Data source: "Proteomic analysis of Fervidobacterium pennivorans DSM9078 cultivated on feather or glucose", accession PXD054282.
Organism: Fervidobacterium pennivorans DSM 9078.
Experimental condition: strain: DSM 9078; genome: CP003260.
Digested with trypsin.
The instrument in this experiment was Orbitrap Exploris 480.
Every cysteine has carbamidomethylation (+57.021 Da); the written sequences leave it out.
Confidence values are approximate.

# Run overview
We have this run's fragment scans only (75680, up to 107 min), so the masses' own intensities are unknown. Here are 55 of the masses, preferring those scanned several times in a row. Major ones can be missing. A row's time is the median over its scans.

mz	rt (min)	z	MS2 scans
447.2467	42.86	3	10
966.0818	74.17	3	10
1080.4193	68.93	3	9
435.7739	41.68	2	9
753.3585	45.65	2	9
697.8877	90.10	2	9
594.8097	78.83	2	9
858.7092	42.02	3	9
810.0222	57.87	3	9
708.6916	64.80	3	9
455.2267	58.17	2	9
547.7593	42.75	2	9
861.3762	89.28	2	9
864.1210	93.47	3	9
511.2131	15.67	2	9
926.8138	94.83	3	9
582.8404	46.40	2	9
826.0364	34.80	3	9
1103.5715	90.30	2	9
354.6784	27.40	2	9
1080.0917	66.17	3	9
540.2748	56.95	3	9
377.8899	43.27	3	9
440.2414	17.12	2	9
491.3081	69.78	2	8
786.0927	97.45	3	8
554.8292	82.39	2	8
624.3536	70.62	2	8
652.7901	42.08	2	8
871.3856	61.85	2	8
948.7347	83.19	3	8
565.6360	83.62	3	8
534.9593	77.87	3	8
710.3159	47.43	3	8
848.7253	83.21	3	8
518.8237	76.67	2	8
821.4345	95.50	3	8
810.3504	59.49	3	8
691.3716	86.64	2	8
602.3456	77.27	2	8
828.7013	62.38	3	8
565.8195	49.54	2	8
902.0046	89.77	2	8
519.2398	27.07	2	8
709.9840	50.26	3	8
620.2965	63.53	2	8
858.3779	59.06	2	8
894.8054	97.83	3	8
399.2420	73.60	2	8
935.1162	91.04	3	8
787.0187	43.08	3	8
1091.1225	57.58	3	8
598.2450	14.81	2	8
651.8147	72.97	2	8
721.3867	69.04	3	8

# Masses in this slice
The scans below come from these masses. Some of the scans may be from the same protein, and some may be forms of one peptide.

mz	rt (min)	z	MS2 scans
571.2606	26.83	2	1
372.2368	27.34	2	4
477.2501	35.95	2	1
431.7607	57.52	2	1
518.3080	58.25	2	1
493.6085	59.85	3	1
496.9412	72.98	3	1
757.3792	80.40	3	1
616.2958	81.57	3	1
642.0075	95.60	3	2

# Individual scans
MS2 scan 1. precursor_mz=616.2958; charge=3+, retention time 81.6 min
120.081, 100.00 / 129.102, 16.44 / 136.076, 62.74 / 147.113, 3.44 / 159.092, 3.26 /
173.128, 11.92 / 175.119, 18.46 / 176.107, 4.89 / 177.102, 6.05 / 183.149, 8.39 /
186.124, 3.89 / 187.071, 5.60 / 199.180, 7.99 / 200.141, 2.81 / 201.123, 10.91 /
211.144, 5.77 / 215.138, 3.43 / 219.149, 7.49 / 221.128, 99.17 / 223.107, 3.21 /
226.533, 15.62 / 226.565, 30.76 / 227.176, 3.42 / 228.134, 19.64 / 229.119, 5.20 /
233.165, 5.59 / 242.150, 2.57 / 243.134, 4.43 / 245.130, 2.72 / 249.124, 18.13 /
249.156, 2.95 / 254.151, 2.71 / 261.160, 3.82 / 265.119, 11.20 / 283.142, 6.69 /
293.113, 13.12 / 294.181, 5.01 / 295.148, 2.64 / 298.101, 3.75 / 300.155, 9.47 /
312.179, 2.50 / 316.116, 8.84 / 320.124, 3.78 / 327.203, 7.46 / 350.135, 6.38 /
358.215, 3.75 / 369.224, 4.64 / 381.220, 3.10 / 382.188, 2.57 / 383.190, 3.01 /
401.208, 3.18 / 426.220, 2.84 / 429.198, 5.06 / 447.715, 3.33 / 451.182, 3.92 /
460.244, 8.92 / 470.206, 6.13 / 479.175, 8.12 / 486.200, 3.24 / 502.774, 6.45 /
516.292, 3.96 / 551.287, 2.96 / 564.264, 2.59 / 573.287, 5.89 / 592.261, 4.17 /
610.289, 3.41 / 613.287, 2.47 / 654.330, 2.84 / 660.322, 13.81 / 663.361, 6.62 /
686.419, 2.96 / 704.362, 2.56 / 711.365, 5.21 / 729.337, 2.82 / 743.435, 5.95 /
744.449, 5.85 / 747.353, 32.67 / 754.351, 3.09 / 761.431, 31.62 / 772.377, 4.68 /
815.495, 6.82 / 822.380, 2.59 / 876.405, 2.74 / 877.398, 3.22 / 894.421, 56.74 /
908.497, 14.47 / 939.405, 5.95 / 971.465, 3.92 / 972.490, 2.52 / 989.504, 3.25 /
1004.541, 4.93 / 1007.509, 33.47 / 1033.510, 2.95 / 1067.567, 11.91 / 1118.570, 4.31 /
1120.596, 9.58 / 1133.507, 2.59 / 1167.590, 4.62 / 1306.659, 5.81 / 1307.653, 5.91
Leading candidate: TFYEGEIIFSSFNHR, 99%
Protein: Glycerophosphoryl diester phosphodiesterase (Ferpe_0894, H9UBW3)
Ion assignments: {"120.081": "immonium F", "136.076": "immonium Y", "175.119": "y1", "187.071": "internal-EG", "199.180": "internal-II-CO", "215.138": "internal-EI-CO", "221.128": "a2", "227.176": "internal-II", "233.165": "internal-IF-CO", "243.134": "internal-EI", "249.124": "b2", "261.160": "internal-IF", "265.119": "internal-YE-CO", "293.113": "internal-YE", "295.148": "y2-NH3", "298.101": "internal-EGE-H2O", "300.155": "internal-GEI", "312.179": "y2", "316.116": "internal-EGE", "350.135": "internal-YEG", "426.220": "y3", "429.198": "internal-EGEI", "447.715": "y7²⁺", "479.175": "internal-YEGE", "573.287": "y4", "610.289": "prec-H2O³⁺", "660.322": "y5", "729.337": "y6-H2O", "747.353": "y6", "822.380": "b7-H2O", "876.405": "y7-H2O", "877.398": "y7-NH3", "894.421": "y7", "989.504": "y8-H2O", "1007.509": "y8", "1120.596": "y9", "1306.659": "y11", "1307.653": "y11+i"}

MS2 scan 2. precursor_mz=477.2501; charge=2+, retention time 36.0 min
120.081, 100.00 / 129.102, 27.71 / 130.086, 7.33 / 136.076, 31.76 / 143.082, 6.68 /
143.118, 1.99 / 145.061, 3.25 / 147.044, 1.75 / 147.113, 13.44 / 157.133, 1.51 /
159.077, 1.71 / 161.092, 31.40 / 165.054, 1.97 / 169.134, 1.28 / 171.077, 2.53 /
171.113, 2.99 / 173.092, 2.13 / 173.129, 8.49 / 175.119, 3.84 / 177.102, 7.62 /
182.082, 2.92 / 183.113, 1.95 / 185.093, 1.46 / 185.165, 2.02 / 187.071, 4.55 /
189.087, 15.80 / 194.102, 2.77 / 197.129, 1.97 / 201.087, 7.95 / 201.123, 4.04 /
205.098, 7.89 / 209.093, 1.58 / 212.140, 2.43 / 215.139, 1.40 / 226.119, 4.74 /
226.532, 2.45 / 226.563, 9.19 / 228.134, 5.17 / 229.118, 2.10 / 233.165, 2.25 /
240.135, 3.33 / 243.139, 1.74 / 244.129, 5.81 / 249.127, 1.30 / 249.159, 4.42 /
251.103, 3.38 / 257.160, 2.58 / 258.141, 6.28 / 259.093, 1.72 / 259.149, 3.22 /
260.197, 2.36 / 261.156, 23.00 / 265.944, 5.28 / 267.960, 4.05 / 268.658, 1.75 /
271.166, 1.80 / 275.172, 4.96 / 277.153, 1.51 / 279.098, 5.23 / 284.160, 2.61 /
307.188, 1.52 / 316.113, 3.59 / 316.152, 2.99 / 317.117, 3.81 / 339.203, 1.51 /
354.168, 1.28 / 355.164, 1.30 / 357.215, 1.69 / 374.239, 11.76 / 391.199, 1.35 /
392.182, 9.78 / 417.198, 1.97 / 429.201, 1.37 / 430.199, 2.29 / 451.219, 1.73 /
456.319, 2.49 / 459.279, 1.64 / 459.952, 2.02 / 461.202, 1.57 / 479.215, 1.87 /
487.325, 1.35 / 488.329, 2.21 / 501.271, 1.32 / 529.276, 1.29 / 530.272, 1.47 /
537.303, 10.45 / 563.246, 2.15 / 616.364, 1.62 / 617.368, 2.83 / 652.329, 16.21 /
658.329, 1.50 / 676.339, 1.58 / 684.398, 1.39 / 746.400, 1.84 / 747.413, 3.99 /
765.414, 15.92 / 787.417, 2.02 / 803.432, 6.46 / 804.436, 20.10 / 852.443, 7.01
Leading candidate: TSLDYINK, 99%
Protein: Tetratricopeptide repeat protein (Ferpe_1284, H9UCX1)
Ion assignments: {"129.102": "y1-H2O", "130.086": "y1-NH3", "136.076": "immonium Y", "147.113": "y1", "161.092": "a2", "171.077": "b2-H2O", "189.087": "b2", "244.129": "y2-NH3", "261.156": "y2", "284.160": "b3-H2O", "316.152": "internal-SLD", "357.215": "y3-NH3", "374.239": "y3", "391.199": "internal-YIN", "392.182": "internal-LDY", "417.198": "b4", "479.215": "internal-SLDY", "537.303": "y4", "652.329": "y5", "765.414": "y6", "852.443": "y7"}

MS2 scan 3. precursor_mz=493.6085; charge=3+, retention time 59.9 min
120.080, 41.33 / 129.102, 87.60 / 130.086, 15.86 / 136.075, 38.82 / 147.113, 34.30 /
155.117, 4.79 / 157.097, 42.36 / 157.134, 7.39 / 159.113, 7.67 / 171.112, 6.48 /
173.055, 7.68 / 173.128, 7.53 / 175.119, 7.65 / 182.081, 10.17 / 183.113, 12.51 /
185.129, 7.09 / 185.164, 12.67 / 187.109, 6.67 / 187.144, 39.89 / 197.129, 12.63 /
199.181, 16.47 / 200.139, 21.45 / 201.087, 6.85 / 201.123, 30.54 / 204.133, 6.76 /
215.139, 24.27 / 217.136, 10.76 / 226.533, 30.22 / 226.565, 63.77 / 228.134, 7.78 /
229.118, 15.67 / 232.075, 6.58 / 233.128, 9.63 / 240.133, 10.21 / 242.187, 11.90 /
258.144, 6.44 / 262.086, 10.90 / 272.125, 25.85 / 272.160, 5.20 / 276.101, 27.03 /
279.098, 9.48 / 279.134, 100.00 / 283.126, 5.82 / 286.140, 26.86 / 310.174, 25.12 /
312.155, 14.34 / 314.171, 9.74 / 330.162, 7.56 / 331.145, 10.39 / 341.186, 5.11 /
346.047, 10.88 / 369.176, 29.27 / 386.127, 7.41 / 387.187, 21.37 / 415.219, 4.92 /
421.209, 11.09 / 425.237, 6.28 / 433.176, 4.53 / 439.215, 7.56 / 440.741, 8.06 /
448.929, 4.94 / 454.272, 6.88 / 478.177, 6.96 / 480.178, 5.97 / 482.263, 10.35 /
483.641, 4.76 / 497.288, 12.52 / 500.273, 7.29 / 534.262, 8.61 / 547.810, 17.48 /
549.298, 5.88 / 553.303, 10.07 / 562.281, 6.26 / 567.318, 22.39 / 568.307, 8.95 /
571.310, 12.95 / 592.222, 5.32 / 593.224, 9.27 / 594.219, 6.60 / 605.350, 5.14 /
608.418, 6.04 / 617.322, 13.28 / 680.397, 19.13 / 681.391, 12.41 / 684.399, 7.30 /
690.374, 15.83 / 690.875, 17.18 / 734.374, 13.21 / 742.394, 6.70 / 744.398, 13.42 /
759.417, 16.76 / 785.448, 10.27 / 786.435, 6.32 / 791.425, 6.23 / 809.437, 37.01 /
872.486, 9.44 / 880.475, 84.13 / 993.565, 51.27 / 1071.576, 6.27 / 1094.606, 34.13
Leading candidate: VGDLTLAELKEYK, 99%
Protein: Glycerophosphoryl diester phosphodiesterase (Ferpe_0894, H9UBW3)
Ion assignments: {"129.102": "a2", "130.086": "y1-NH3", "136.075": "immonium Y", "147.113": "y1", "157.097": "b2", "272.125": "b3", "286.140": "internal-GDL", "310.174": "y2", "314.171": "internal-LAE", "387.187": "internal-GDLT", "415.219": "internal-TLAE", "421.209": "y3-H2O", "439.215": "y3", "440.741": "y7²⁺", "497.288": "y8²⁺", "500.273": "internal-ELKE", "547.810": "y9²⁺", "549.298": "y4-H2O", "567.318": "y4", "680.397": "y5", "690.374": "y12²⁺", "690.875": "y12²⁺+i", "791.425": "y6-H2O", "809.437": "y6", "880.475": "y7", "993.565": "y8", "1094.606": "y9"}

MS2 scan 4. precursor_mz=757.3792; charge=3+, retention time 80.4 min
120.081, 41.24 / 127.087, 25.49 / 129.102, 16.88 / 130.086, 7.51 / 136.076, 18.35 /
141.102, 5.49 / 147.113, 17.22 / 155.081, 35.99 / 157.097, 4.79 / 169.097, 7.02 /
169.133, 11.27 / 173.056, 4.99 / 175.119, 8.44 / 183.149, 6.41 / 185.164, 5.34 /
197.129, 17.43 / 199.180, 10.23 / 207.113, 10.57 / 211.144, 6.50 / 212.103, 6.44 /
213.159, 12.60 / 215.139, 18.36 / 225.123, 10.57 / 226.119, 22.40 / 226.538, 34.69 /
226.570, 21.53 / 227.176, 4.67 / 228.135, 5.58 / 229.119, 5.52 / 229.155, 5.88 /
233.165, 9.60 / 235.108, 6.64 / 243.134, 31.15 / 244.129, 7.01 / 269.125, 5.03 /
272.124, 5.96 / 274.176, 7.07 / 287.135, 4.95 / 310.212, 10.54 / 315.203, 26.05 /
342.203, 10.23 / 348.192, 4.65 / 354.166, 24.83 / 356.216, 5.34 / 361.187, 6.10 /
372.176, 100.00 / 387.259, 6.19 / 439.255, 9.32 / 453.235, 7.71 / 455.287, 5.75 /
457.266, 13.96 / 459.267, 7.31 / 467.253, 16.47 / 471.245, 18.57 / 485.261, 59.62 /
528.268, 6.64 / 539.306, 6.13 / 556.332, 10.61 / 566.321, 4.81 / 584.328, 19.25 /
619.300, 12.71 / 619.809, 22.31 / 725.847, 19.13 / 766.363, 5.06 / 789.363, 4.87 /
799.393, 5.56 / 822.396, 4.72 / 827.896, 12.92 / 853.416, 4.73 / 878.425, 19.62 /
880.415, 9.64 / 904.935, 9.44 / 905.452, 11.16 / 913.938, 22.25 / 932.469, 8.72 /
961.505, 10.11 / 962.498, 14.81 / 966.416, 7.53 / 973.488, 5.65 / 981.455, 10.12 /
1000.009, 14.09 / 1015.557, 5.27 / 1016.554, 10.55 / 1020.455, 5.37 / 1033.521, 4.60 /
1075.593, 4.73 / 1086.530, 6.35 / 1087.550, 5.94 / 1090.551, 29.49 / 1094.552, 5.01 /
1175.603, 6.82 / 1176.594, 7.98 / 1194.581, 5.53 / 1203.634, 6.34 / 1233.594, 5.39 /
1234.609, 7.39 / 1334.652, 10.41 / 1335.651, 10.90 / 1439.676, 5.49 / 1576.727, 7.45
Leading candidate: DGVPVLIHDETLTNFCGAGVR, 90%
Protein: Glycerophosphoryl diester phosphodiesterase (Ferpe_0894, H9UBW3)
Ion assignments: {"120.081": "immonium F", "173.056": "b2", "175.119": "y1", "244.129": "a3", "272.124": "b3", "459.267": "y5", "619.300": "y6", "766.363": "y7", "880.415": "y8", "981.455": "y9", "1000.009": "y18²⁺", "1094.552": "y10", "1176.594": "b11", "1439.676": "y13", "1576.727": "y14"}

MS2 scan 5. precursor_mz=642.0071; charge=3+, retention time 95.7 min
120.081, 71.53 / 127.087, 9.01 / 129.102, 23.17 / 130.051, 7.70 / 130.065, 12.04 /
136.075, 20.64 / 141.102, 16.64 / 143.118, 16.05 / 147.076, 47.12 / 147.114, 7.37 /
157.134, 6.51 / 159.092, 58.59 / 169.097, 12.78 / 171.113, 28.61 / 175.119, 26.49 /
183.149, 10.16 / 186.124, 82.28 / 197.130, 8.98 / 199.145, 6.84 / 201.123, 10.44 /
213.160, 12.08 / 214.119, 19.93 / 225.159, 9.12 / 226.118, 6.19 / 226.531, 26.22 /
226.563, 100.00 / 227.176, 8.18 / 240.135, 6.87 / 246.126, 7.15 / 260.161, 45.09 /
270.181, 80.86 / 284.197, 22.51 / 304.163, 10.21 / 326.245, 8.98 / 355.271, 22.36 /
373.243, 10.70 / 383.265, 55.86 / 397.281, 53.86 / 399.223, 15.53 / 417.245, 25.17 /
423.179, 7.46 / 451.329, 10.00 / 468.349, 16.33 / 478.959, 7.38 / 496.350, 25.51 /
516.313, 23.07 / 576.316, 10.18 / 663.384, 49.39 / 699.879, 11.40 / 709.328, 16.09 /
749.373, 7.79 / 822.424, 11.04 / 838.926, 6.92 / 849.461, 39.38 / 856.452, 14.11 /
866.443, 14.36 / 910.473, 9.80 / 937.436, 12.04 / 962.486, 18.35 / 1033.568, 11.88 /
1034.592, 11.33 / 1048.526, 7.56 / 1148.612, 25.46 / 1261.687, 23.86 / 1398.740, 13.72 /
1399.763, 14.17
Leading candidate: NVNPTHLDALWFVLER, 99%
Protein: UDP-N-acetylglucosamine 1-carboxyvinyltransferase (murA, H9U9P4)
Ion assignments: {"120.081": "immonium F", "159.092": "immonium W", "175.119": "y1", "186.124": "a2", "214.119": "b2", "304.163": "y2", "417.245": "y3", "516.313": "y4", "663.384": "y5", "699.879": "y11²⁺", "849.461": "y6", "866.443": "b15-H2O²⁺", "1033.568": "y8", "1148.612": "y9", "1261.687": "y10", "1398.740": "y11"}

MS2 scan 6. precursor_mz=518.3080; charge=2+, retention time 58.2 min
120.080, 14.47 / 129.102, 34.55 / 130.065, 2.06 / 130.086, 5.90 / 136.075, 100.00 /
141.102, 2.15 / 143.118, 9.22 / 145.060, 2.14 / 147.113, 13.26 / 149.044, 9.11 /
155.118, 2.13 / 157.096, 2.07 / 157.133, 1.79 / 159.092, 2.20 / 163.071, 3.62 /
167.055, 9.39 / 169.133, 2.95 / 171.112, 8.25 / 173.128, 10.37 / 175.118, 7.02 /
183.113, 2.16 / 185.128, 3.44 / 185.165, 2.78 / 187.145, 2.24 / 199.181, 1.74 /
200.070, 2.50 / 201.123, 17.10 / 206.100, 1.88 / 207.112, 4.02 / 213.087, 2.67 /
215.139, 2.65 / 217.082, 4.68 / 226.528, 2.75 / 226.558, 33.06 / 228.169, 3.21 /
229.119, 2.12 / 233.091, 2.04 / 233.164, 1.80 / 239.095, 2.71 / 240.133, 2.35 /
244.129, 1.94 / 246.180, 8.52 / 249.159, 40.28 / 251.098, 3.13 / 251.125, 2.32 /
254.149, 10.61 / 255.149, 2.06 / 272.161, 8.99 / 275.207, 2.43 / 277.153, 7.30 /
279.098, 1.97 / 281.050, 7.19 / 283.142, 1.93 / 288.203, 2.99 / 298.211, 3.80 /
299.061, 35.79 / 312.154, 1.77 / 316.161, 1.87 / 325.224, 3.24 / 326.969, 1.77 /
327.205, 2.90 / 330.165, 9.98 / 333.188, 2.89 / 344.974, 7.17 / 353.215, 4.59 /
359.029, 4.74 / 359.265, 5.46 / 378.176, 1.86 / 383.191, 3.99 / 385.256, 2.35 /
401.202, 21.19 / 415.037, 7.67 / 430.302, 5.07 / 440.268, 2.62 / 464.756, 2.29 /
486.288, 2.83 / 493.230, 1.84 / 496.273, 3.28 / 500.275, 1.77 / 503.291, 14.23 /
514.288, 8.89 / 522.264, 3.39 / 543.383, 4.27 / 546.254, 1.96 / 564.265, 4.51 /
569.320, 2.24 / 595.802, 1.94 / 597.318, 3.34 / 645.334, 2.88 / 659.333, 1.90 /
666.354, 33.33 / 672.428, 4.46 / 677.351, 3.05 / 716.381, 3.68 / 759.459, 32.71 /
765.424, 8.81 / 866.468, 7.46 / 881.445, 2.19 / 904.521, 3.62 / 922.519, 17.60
Leading candidate: IYSELAIVK, 99%
Protein: Tetratricopeptide repeat protein (Ferpe_1284, H9UCX1)
Ion assignments: {"129.102": "y1-H2O", "130.086": "y1-NH3", "136.075": "immonium Y", "147.113": "y1", "228.169": "y2-H2O", "246.180": "y2", "249.159": "a2", "277.153": "b2", "298.211": "internal-LAI", "312.154": "internal-SEL-H2O", "330.165": "internal-SEL", "359.265": "y3", "401.202": "internal-SELA", "430.302": "y4", "493.230": "b4", "543.383": "y5", "659.333": "b6-H2O", "672.428": "y6", "677.351": "b6", "759.459": "y7", "922.519": "y8"}
Further peaks fit a co-eluting peptide: GLTVYGITGR (2+, m/z 518.79): b2 171.112, y1 175.118, b3 272.161, y3 333.188, y5 503.291, y6 666.354, y7 765.424, y8 866.468

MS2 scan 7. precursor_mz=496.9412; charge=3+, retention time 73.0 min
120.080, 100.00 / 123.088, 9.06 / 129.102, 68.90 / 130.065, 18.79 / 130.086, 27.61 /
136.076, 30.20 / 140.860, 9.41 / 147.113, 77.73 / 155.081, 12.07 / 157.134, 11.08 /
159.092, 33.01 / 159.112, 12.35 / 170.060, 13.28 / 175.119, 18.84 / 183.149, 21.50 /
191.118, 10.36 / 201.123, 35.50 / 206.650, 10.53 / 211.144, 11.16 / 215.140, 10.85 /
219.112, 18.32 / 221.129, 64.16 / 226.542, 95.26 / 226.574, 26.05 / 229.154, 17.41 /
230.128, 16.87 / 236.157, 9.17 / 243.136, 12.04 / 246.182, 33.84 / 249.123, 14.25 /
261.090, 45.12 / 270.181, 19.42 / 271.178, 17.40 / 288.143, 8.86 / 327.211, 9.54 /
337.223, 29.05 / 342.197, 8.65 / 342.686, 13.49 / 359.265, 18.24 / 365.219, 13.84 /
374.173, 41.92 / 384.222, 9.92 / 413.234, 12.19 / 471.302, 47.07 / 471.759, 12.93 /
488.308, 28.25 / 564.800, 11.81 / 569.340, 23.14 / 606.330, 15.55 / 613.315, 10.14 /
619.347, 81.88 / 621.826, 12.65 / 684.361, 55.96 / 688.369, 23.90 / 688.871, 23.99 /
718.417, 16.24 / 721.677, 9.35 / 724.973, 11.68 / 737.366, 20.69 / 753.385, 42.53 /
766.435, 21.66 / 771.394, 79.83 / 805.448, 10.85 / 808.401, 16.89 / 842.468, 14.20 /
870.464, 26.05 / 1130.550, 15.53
Leading candidate: LGRIEDSVMELVK, 99%
Protein: Tetratricopeptide repeat protein (Ferpe_1284, H9UCX1)
Ion assignments: {"129.102": "y1-H2O", "130.086": "y1-NH3", "147.113": "y1", "229.154": "y2-NH3", "246.182": "y2", "327.211": "b3", "342.686": "b6²⁺", "359.265": "y3", "374.173": "internal-MEL", "488.308": "y4", "569.340": "b5", "613.315": "b11-H2O²⁺", "619.347": "y5", "684.361": "b6", "688.369": "y12²⁺", "688.871": "y12²⁺+i", "718.417": "y6", "753.385": "b7-H2O", "771.394": "b7", "805.448": "y7", "842.468": "a8", "870.464": "b8", "1130.550": "b10"}

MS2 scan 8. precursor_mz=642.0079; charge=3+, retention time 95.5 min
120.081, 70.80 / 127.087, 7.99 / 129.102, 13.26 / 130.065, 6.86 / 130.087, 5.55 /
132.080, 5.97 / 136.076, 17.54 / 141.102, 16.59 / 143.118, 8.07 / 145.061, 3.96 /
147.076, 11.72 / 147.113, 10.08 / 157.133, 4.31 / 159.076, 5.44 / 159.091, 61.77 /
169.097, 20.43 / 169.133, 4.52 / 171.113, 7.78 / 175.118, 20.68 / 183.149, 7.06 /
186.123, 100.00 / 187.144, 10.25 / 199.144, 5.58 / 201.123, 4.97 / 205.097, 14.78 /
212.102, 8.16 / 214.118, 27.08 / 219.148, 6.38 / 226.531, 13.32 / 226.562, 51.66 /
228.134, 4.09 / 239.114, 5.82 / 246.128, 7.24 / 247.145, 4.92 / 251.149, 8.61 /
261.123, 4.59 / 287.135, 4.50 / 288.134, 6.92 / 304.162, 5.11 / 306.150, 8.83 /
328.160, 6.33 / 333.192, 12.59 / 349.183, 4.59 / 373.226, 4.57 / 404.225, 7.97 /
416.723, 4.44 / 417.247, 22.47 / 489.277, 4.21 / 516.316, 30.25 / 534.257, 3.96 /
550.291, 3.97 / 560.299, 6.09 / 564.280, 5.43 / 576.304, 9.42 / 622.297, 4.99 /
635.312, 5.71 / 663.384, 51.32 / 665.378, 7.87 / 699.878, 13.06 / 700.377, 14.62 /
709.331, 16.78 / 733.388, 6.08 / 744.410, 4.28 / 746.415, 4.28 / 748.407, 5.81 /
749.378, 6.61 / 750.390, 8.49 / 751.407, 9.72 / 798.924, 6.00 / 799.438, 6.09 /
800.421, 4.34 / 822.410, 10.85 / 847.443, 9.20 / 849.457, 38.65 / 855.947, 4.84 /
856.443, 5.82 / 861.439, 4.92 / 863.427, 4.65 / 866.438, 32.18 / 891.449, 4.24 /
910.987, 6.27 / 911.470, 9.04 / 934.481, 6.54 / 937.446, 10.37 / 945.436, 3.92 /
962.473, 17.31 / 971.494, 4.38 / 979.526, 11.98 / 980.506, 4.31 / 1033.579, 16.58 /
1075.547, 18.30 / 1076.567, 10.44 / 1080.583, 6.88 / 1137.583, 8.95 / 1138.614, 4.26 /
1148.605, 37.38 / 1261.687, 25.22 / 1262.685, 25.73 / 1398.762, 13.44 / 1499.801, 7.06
Same precursor as scan 5 and at about the same time. Recurring here: that scan's y4, y5, y6, y8, y9, y10, y11 and y11²⁺.
Leading candidate: NVNPTHLDALWFVLER, 99%
Protein: UDP-N-acetylglucosamine 1-carboxyvinyltransferase (murA, H9U9P4)
Ion assignments: {"120.081": "immonium F", "159.091": "immonium W", "175.118": "y1", "186.123": "a2", "212.102": "internal-NP", "214.118": "b2", "219.148": "internal-FV-CO", "239.114": "internal-TH", "247.145": "internal-FV", "251.149": "internal-HL", "287.135": "y2-NH3", "304.162": "y2", "328.160": "b3", "416.723": "y6-NH3²⁺", "417.247": "y3", "516.316": "y4", "635.312": "internal-PTHLDA", "663.384": "y5", "699.878": "y11²⁺", "700.377": "y11²⁺+i", "750.390": "y12²⁺", "798.924": "y13²⁺", "847.443": "y14-NH3²⁺", "849.457": "y6", "855.947": "y14²⁺", "856.443": "y14²⁺+i", "866.438": "b15-H2O²⁺", "945.436": "b9-NH3", "962.473": "b9", "1033.579": "y8", "1075.547": "b10", "1148.605": "y9", "1261.687": "y10", "1262.685": "y10+i", "1398.762": "y11", "1499.801": "y12"}
Further peaks fit a co-eluting peptide: FGTIDSFLAWK (2+, m/z 642.83): y1 147.113, b2 205.097, y2 333.192, y3 404.225, b5 534.257, y6 751.407, y8 979.526, y10 1137.583

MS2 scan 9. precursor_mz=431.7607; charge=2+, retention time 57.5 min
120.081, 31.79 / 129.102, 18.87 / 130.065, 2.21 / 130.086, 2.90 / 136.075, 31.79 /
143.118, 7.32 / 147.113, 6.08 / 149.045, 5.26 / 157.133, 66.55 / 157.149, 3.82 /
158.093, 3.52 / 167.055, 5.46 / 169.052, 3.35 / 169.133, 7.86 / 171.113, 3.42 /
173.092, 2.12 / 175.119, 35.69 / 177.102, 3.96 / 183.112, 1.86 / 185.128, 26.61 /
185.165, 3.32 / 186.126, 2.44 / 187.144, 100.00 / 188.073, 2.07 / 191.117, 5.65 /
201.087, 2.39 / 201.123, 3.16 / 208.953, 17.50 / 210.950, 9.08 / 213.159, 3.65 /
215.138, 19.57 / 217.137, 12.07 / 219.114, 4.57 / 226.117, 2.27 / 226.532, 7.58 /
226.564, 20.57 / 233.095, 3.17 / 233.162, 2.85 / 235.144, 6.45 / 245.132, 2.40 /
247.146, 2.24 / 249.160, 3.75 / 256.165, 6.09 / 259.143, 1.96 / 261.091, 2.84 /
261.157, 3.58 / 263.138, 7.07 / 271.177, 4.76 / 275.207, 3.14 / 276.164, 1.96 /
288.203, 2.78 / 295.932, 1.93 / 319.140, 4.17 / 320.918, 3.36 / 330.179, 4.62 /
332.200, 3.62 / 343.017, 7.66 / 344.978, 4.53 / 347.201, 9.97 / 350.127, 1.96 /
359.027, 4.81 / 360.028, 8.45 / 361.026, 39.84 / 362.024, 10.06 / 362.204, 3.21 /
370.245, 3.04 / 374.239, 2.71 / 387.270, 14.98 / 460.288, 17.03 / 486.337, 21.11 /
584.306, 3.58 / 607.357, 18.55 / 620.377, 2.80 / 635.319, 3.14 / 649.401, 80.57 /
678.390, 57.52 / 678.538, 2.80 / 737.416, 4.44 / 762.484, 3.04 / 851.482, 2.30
Leading candidate: AIAFLATR, 99%
Protein: UDP-N-acetylglucosamine 1-carboxyvinyltransferase (murA, H9U9P4)
Ion assignments: {"120.081": "immonium F", "157.133": "a2", "158.093": "y1-NH3", "175.119": "y1", "185.128": "b2", "256.165": "b3", "259.143": "y2-NH3", "276.164": "y2", "330.179": "y3-NH3", "347.201": "y3", "460.288": "y4", "607.357": "y5", "678.390": "y6"}

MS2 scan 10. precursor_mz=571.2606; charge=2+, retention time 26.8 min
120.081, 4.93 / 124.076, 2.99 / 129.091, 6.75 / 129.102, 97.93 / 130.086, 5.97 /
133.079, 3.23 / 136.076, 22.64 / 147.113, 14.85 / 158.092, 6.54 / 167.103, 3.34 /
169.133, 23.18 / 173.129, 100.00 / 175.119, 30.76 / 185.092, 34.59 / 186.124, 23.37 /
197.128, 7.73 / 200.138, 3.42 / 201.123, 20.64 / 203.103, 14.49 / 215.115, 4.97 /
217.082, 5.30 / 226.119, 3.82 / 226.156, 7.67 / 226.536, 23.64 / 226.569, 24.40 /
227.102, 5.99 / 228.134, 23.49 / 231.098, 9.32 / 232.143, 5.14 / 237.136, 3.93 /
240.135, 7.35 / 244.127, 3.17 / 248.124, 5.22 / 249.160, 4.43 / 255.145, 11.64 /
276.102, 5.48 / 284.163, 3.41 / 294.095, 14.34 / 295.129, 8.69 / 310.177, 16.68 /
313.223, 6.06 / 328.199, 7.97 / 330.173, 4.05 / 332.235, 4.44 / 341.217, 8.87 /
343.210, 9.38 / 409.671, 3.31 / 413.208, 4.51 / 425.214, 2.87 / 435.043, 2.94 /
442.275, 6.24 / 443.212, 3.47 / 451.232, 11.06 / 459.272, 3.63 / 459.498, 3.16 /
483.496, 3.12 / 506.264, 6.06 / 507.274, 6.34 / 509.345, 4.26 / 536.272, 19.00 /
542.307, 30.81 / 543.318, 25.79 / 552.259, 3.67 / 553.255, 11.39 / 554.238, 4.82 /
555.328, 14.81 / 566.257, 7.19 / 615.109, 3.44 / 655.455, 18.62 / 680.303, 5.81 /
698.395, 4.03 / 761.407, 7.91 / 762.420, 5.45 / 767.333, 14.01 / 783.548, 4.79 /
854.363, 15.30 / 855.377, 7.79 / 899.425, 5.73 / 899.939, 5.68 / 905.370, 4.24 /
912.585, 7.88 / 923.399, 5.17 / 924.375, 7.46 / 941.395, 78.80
Leading candidate: SLSSSNDFER, 99%
Protein: Tetratricopeptide repeat protein (Ferpe_1284, H9UCX1)
Ion assignments: {"120.081": "immonium F", "158.092": "y1-NH3", "173.129": "a2", "175.119": "y1", "201.123": "b2", "451.232": "y3", "566.257": "y4", "680.303": "y5", "767.333": "y6", "854.363": "y7", "924.375": "y8-NH3", "941.395": "y8"}

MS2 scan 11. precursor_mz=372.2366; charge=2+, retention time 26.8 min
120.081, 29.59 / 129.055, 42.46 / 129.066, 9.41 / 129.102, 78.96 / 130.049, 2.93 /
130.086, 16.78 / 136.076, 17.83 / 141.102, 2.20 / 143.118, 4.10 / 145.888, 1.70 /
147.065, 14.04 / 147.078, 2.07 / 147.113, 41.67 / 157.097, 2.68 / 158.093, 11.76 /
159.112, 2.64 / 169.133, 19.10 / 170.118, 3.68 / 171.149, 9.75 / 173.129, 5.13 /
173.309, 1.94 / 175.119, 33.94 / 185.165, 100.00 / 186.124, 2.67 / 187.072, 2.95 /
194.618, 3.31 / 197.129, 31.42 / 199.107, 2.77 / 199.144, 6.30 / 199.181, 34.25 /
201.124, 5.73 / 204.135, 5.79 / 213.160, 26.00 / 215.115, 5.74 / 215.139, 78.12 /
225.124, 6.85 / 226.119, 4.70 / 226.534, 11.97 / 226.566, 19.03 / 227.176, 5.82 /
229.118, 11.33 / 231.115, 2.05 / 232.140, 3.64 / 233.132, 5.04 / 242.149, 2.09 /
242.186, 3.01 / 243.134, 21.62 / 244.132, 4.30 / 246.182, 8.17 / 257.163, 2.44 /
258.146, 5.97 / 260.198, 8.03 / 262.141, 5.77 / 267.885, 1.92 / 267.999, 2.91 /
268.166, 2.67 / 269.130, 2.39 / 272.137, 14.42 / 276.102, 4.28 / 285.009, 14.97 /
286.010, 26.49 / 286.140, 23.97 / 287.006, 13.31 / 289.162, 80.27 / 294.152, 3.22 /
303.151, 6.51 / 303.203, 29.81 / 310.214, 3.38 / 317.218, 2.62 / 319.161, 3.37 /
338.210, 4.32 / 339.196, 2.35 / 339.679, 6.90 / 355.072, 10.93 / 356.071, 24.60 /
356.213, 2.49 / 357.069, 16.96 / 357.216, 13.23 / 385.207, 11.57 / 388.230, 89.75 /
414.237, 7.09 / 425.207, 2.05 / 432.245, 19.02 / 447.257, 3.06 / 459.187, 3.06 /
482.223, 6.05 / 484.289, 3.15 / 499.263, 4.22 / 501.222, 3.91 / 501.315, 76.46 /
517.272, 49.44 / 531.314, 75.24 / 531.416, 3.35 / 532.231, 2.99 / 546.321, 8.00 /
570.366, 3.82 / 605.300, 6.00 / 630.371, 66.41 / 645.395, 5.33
Leading candidate: IVVEGVK, 95%
Protein: UDP-N-acetylglucosamine 1-carboxyvinyltransferase (murA, H9U9P4)
Ion assignments: {"129.102": "y1-H2O", "130.086": "y1-NH3", "147.113": "y1", "185.165": "a2", "213.160": "b2", "246.182": "y2", "286.140": "internal-VEG", "303.203": "y3", "385.207": "internal-VVEG", "414.237": "y4-H2O", "432.245": "y4", "531.314": "y5"}

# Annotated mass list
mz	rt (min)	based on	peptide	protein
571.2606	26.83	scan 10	SLSSSNDFER	Tetratricopeptide repeat protein (H9UCX1)
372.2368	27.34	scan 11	IVVEGVK	murA
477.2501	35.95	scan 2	TSLDYINK	Tetratricopeptide repeat protein (H9UCX1)
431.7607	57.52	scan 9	AIAFLATR	murA
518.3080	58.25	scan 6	IYSELAIVK	Tetratricopeptide repeat protein (H9UCX1)
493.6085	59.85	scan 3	VGDLTLAELKEYK	Glycerophosphoryl diester phosphodiesterase (H9UBW3)
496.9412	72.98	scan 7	LGRIEDSVMELVK	Tetratricopeptide repeat protein (H9UCX1)
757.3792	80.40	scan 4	DGVPVLIHDETLTNFCGAGVR	Glycerophosphoryl diester phosphodiesterase (H9UBW3)
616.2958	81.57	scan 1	TFYEGEIIFSSFNHR	Glycerophosphoryl diester phosphodiesterase (H9UBW3)
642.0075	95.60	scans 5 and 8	NVNPTHLDALWFVLER	murA

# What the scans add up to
- Scans 1, 3 and 4: 3 peptides of Glycerophosphoryl diester phosphodiesterase (Ferpe_0894, H9UBW3). These scans cover residues 41-74 and 115-129 of its 228 residues.
- Scans 2, 6, 7 and 10: 4 peptides of Tetratricopeptide repeat protein (Ferpe_1284, H9UCX1). These scans cover residues 243-250, 349-367 and 370-382 of its 697 residues.
- Scans 5, 8, 9 and 11: 3 peptides of UDP-N-acetylglucosamine 1-carboxyvinyltransferase (murA, H9U9P4). These scans cover residues 214-220, 240-247 and 254-269 of its 423 residues.